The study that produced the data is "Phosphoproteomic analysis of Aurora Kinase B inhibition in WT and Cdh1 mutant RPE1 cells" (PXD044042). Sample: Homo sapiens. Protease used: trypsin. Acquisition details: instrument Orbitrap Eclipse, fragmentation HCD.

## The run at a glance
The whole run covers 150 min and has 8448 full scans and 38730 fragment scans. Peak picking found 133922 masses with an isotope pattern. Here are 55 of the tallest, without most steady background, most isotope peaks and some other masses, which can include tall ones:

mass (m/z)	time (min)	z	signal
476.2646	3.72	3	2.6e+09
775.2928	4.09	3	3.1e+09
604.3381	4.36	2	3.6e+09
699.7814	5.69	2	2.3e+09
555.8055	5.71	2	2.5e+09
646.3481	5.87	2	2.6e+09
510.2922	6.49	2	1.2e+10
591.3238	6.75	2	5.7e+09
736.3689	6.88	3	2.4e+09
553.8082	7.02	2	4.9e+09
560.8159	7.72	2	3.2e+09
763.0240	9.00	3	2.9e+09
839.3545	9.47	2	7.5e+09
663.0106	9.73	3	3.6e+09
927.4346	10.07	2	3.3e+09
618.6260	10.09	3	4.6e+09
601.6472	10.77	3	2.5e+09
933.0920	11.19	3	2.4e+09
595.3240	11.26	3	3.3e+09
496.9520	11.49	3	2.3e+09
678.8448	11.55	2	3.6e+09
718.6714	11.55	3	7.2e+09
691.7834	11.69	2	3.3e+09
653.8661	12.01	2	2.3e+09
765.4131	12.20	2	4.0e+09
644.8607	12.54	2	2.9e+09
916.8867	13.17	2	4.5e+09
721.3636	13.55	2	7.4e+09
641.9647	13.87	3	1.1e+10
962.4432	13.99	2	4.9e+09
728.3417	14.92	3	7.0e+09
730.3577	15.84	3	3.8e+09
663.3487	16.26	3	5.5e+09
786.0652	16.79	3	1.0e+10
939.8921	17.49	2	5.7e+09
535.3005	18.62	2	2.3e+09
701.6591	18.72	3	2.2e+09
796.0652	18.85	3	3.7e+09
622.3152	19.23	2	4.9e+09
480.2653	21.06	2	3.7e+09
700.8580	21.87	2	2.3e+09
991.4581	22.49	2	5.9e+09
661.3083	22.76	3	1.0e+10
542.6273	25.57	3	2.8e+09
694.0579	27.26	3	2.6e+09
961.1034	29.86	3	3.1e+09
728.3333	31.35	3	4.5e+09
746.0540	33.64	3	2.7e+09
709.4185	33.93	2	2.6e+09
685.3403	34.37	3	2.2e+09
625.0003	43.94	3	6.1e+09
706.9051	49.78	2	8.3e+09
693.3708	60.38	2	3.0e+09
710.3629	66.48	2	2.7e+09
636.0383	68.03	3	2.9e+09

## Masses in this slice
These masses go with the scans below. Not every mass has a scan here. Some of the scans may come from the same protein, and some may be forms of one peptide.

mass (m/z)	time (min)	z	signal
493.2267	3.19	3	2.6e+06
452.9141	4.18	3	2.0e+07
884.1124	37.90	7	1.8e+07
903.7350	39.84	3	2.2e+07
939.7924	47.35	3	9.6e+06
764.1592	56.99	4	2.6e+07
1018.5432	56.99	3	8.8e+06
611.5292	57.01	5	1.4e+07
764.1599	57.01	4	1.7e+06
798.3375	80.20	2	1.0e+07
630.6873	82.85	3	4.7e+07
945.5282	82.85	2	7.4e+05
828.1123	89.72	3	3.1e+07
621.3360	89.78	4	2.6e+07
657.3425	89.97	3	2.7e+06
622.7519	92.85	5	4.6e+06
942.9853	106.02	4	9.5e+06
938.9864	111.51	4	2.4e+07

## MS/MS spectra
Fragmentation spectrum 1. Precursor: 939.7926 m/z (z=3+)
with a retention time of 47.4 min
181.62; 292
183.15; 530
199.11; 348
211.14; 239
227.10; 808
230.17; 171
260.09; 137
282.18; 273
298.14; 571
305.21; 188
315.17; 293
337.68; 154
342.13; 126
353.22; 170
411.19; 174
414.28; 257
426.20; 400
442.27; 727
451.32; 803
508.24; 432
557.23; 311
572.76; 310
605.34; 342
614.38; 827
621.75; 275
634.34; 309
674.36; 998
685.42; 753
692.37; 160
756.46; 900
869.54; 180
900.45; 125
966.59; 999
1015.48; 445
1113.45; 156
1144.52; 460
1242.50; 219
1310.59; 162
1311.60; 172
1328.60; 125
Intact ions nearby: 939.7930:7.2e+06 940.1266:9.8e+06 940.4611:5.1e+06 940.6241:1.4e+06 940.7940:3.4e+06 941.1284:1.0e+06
Likeliest peptide: [TMTpro]-HYS[Phospho]PEDEPSPEAQPIAAYK[TMTpro] [high, 99%]
Fragment assignments: y6 966.59, b3-H3PO4 674.36, y4 756.46, y2 614.38, PE internal 227.10, y1 451.32, y3 685.42, b1 442.27, PEA internal 298.14, PI-CO internal 183.15, b7-H3PO4 1144.52, b6-H3PO4 1015.48, b6-H3PO4^2+ 508.24, PEAQ internal 426.20, PE-CO internal 199.11, b2 605.34, b6^2+ 557.23, b7-H3PO4^2+ 572.76, b7^2+ 621.75, PIA internal 282.18, a1 414.28, PI internal 211.14, b7 1242.50, cleaved tag 305.21, y5 869.54, EPSP internal 411.19, PIAA internal 353.22, b6 1113.45, b3-H3PO4^2+ 337.68, PED internal 342.13, b9-H3PO4 1328.60, b5-H3PO4 900.45

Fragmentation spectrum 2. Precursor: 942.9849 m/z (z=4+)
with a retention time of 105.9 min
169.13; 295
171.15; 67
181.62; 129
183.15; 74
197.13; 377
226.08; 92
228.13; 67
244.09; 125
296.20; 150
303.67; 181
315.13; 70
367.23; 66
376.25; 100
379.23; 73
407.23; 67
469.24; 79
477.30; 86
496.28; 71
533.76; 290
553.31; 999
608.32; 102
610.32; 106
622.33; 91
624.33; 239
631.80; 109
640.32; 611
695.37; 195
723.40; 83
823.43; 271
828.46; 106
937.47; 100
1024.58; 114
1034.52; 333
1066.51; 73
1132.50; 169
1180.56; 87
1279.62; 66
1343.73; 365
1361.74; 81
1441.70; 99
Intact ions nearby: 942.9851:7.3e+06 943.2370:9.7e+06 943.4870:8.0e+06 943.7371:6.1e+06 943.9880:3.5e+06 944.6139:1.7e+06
Likeliest peptide: [TMTpro]-ATM[Oxidation]AQNENVVVQPVVAENIPVIPLSDS[Phospho]PPPSR [fairly high, 85%]; or another sequence or form [very low, 15%]
Fragment assignments: y5 553.31, PV internal 197.13, y13-H3PO4 1343.73, y10-H3PO4 1034.52, PV-CO internal 169.13, b5 823.43, b3 624.33, b4 695.37, y10 1132.50, PVV internal 296.20, NE internal 244.09, PVVAEN internal 610.32, b1 376.25, b6 937.47, y13 1441.70, NE-H2O internal 226.08, y6-H3PO4 622.33, b8 1180.56, b2 477.30, y9-H3PO4^2+ 469.24, b7 1066.51, PVVAE internal 496.28, AEN internal 315.13, VQ internal 228.13, PVVA internal 367.23, b9 1279.62

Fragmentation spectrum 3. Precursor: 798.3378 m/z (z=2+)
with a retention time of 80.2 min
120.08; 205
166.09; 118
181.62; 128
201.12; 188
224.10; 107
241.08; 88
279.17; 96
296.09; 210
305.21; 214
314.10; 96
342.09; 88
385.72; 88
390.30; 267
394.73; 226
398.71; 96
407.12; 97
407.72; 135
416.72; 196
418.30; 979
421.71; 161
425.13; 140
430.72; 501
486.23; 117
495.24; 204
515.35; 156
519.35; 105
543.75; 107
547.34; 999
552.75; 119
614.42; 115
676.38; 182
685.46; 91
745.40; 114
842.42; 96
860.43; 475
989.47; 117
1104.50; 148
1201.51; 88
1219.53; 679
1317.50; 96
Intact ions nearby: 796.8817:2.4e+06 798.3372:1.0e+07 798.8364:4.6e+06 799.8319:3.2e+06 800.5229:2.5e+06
Likeliest peptide: [TMTpro]-LEES[Phospho]DEDDLF [high, 99%]
Fragment assignments: b2 547.34, b1 418.30, b8-H3PO4 1219.53, b5-H3PO4 860.43, a1 390.30, cleaved tag 305.21, immonium F 120.08, b3 676.38, b7-H3PO4 1104.50, y1 166.09, b6-H3PO4 989.47, b4-H3PO4 745.40, a2 519.35, y2 279.17, b8 1317.50

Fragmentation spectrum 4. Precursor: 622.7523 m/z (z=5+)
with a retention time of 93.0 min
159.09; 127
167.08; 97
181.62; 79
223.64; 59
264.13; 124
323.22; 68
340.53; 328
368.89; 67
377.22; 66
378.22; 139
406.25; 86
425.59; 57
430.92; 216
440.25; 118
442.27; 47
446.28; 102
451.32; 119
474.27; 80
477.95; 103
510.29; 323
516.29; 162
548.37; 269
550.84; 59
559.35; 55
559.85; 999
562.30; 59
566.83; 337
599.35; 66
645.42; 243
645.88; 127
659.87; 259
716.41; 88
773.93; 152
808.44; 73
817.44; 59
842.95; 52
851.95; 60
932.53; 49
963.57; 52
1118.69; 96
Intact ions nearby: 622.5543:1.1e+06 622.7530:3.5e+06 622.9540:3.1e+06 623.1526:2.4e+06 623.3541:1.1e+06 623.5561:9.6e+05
Likeliest peptide: [TMTpro]-S[Phospho]PPK[TMTpro]VPIVIQDDSLPAGPPPQIR [low, 50%]; or [TMTpro]-SPPK[TMTpro]VPIVIQDDS[Phospho]LPAGPPPQIR [very low, 5%]; or another sequence or form [low, 45%]
The fragments leave the site open.
Fragment assignments, taking the likeliest candidate: y11^2+ 566.83, b5^2+ 599.35, y16^2+ 851.95, y16-H2O^2+ 842.95, y9 932.53

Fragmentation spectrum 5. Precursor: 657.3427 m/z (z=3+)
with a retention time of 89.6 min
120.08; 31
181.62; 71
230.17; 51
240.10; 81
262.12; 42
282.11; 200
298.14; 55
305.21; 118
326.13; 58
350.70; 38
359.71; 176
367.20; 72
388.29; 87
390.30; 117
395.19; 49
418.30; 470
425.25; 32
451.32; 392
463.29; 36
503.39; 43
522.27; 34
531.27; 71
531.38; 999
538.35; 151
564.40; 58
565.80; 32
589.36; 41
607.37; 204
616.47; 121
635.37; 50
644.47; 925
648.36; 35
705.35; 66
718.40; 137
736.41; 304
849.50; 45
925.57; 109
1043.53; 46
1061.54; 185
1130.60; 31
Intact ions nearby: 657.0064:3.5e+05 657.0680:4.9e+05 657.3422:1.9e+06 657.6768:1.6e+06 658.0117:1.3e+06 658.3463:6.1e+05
Likeliest peptide: [TMTpro]-ILIPS[Phospho]DIES[Phospho]SK[TMTpro] [high, 98%]
Fragment assignments: b2 531.38, b3 644.47, b1 418.30, y1 451.32, y4-H3PO4 736.41, y3-H3PO4 607.37, y2 538.35, a3 616.47, cleaved tag 305.21, a1 390.30, b6-H3PO4 925.57, y3 705.35, y5-H3PO4 849.50, a2 503.39, y5-H3PO4^2+ 425.25

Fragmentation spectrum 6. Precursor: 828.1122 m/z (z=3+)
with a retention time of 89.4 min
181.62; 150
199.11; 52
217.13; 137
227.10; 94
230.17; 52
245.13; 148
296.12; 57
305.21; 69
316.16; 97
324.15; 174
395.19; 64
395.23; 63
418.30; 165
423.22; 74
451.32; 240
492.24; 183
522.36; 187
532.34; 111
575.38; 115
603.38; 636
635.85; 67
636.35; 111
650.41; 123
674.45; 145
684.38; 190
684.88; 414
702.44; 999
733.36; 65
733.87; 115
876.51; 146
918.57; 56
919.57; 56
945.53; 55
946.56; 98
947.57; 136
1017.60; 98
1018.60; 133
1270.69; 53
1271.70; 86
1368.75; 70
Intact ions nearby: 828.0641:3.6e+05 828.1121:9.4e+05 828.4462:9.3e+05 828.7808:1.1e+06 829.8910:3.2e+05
Likeliest peptide: [TMTpro]-LGGAVPFAPPEVS[Phospho]PEQAK[TMTpro] [high, 99%]
Fragment assignments: b5 702.44, b4 603.38, y1 451.32, y10-H3PO4^2+ 684.38, y2 522.36, PPE internal 324.15, b1 418.30, PF internal 245.13, y5 876.51, a5 674.45, PF-CO internal 217.13, y3 650.41, y10^2+ 13C 733.87, a4 575.38, b3 532.34, b8 1017.60, b7 946.56, PFA internal 316.16, PE internal 227.10, PPEV internal 423.22, cleaved tag 305.21, y9-H3PO4^2+ 635.85, y10^2+ 733.36, APPE internal 395.19, a7 13C 919.57, a7 918.57, y6-H3PO4 945.53, y9-H3PO4 1270.69, PE-CO internal 199.11

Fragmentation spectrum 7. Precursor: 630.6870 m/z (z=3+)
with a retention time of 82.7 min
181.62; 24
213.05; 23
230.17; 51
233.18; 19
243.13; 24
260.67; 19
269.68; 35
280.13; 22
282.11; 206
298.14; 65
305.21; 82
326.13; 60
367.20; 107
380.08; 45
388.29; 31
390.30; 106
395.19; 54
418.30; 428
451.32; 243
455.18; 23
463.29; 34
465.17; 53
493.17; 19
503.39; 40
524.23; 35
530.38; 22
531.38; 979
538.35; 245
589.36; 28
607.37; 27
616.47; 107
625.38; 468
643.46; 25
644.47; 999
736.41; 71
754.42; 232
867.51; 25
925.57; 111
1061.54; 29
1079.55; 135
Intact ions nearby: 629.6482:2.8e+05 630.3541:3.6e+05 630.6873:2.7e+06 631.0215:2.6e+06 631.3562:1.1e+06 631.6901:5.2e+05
Against scan 5, the neutral mass is about 79.97 Da lighter. Shared peaks include scan 5's b1, b2, b3, y1 and y2. Shifted by that mass: scan 5's y3 to 625.38.
Likeliest peptide: [TMTpro]-ILIPS[Phospho]DIESSK[TMTpro] [high, 99%]
Fragment assignments: b3 644.47, b2 531.38, y3 625.38, b1 418.30, y2 538.35, y1 451.32, y4 754.42, b6-H3PO4 925.57, a3 616.47, a1 390.30, cleaved tag 305.21, y4-H2O 736.41, PS[Phospho]D internal 380.08, a2 503.39, y2^2+ 269.68, y3-H2O 607.37, y5 867.51, IE internal 243.13, IPS[Phospho]D internal 493.17, y2-H2O^2+ 260.67

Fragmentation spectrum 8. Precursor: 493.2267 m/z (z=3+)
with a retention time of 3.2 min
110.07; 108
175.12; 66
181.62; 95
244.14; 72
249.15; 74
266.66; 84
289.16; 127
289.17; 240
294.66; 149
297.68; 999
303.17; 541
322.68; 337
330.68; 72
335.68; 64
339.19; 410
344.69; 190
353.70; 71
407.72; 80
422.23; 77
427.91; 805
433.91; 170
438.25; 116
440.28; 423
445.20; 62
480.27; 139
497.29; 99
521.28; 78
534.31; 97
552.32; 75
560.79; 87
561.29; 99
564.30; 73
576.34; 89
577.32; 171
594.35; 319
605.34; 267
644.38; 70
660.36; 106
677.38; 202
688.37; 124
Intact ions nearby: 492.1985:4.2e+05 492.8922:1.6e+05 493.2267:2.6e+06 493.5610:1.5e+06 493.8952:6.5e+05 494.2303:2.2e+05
Likeliest peptide: [TMTpro]-YHT[Phospho]PPRS[Phospho]R [high, 99%]
Fragment assignments: y5-H3PO4^2+ 297.68, b2^2+ 303.17, a1 440.28, y5-H3PO4 594.35, b2 605.34, b3-H3PO4^2+ 344.69, b3-H3PO4 688.37, immonium H 110.07, y4-H3PO4 497.29, y4-H3PO4^2+ 249.15, y2-H3PO4 244.14, y1 175.12

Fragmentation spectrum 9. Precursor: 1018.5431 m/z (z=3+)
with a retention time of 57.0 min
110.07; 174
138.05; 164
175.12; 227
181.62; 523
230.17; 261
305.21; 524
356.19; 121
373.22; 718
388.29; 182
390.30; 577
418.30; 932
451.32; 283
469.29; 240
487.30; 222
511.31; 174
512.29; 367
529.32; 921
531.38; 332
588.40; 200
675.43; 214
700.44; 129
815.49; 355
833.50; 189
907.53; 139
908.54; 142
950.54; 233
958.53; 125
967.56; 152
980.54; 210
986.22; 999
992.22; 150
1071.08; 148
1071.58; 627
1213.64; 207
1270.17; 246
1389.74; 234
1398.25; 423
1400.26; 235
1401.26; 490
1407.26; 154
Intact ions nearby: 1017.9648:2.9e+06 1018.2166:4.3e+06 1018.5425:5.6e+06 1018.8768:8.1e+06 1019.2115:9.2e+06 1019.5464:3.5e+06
Likeliest peptide: [TMTpro]-ILGSAS[Phospho]PEEEQEK[TMTpro]PILDRPTR [high, 98%]
Fragment assignments: b1 418.30, y4 529.32, y3 373.22, a1 390.30, cleaved tag 305.21, y4-NH3 512.29, b6-H3PO4 815.49, b2 531.38, y8-NH3 950.54, y1 175.12, b4 675.43, b3 588.40, y4-H2O 511.31, y8 967.56, y15^2+ 1071.08, y9^2+ 700.44, y3-NH3 356.19

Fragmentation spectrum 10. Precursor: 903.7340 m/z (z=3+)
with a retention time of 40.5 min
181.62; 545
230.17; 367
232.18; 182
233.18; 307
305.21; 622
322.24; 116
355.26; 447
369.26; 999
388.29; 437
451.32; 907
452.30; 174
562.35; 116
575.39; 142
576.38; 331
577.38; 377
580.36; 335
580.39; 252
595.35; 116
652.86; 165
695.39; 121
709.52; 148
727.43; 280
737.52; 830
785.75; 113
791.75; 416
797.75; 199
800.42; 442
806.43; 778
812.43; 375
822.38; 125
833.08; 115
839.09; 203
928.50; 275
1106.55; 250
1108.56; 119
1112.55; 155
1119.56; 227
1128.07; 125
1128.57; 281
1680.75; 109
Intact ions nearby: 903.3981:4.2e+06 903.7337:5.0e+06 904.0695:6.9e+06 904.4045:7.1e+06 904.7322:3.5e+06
Likeliest peptide: [TMTpro]-K[TMTpro]PS[Phospho]TS[Phospho]DDS[Phospho]DSNFEK[TMTpro] [low, 55%]; or [TMTpro]-K[TMTpro]PS[Phospho]T[Phospho]SDDS[Phospho]DSNFEK[TMTpro] [very low, 25%]; or another sequence or form [very low, 20%]
The fragments leave the site open.
Fragment assignments, taking the likeliest candidate: b1^2+ 369.26, y1 451.32, b1 737.52, cleaved tag 305.21, y2 580.36, y3 727.43, y5 928.50, b3-H3PO4^2+ 452.30, y7-H3PO4 1112.55, a1 709.52, y2-H2O 562.35

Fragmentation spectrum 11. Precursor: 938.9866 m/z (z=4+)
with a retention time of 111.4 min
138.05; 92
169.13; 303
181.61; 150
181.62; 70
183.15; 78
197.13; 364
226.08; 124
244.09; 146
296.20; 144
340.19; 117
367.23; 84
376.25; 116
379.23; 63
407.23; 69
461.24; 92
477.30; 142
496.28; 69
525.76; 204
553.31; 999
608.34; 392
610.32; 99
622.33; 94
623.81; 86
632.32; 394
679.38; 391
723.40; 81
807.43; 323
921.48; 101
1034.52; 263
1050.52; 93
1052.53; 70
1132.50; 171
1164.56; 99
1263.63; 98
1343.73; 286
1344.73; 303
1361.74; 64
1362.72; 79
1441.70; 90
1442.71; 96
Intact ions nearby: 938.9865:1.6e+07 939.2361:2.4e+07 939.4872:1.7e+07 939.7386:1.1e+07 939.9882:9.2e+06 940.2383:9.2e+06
Relative to scan 2, the neutral mass is about 15.99 Da lighter. The peaks in common include that scan's b1, b2, y5, y10 and y13. Shifted by that mass: scan 2's b3 to 608.34, b4 to 679.38, b5 to 807.43, b6 to 921.48, b7 to 1050.52.
Likeliest peptide: [TMTpro]-ATMAQNENVVVQPVVAENIPVIPLSDS[Phospho]PPPSR [fairly high, 85%]; or another sequence or form [very low, 15%]
Fragment assignments: y5 553.31, b3 608.34, b4 679.38, PV internal 197.13, b5 807.43, y13-H3PO4 13C 1344.73, PV-CO internal 169.13, y13-H3PO4 1343.73, y10-H3PO4 1034.52, y10 1132.50, NE internal 244.09, PVV internal 296.20, b2 477.30, NE-H2O internal 226.08, b1 376.25, b6 921.48, PVVAEN internal 610.32, b8 1164.56, b9 1263.63, y13 13C 1442.71, y6-H3PO4 622.33, b7 1050.52, y13 1441.70, PVVA internal 367.23, PVVAE internal 496.28

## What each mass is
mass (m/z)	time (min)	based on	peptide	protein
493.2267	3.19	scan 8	[TMTpro]-YHT[Phospho]PPRS[Phospho]R	NKTR
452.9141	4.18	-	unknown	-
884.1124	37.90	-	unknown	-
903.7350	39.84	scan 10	[TMTpro]-K[TMTpro]PS[Phospho]TS[Phospho]DDS[Phospho]DSNFEK[TMTpro] (site uncertain)	TOP2A
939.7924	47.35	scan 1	[TMTpro]-HYS[Phospho]PEDEPSPEAQPIAAYK[TMTpro]	Uncharacterized protein FLJ45252 (Q6ZSR9)
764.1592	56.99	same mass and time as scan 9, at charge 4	[TMTpro]-ILGSAS[Phospho]PEEEQEK[TMTpro]PILDRPTR	SZRD1
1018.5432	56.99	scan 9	[TMTpro]-ILGSAS[Phospho]PEEEQEK[TMTpro]PILDRPTR	SZRD1
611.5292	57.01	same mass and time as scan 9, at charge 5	[TMTpro]-ILGSAS[Phospho]PEEEQEK[TMTpro]PILDRPTR	SZRD1
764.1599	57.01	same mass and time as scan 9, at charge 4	[TMTpro]-ILGSAS[Phospho]PEEEQEK[TMTpro]PILDRPTR	SZRD1
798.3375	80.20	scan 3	[TMTpro]-LEES[Phospho]DEDDLF	TOP2A
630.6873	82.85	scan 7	[TMTpro]-ILIPS[Phospho]DIESSK[TMTpro]	NKTR
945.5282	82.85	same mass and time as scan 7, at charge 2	[TMTpro]-ILIPS[Phospho]DIESSK[TMTpro]	NKTR
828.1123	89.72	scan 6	[TMTpro]-LGGAVPFAPPEVS[Phospho]PEQAK[TMTpro]	Uncharacterized protein FLJ45252 (Q6ZSR9)
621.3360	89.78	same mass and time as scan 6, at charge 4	[TMTpro]-LGGAVPFAPPEVS[Phospho]PEQAK[TMTpro]	Uncharacterized protein FLJ45252 (Q6ZSR9)
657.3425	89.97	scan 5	[TMTpro]-ILIPS[Phospho]DIES[Phospho]SK[TMTpro]	NKTR
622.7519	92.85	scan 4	[TMTpro]-S[Phospho]PPK[TMTpro]VPIVIQDDSLPAGPPPQIR (uncertain)	SZRD1, if the peptide is right
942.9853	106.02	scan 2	[TMTpro]-ATM[Oxidation]AQNENVVVQPVVAENIPVIPLSDS[Phospho]PPPSR	NKTR
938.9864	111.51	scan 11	[TMTpro]-ATMAQNENVVVQPVVAENIPVIPLSDS[Phospho]PPPSR	NKTR

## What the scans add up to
- Scans 1 and 6: 2 peptides of Uncharacterized protein FLJ45252 (Q6ZSR9). These scans cover residues 81-98 and 292-310 of its 355 residues.
- Scans 2, 5, 7, 8 and 11: 3 peptides of NK-tumor recognition protein (NKTR, P30414). These scans cover residues 341-348, 459-469 and 587-618 of its 1462 residues.
- Scans 3 and 10: 2 peptides of DNA topoisomerase 2-alpha (TOP2A, P11388). These scans cover residues 1467-1480 and 1522-1531 of its 1531 residues.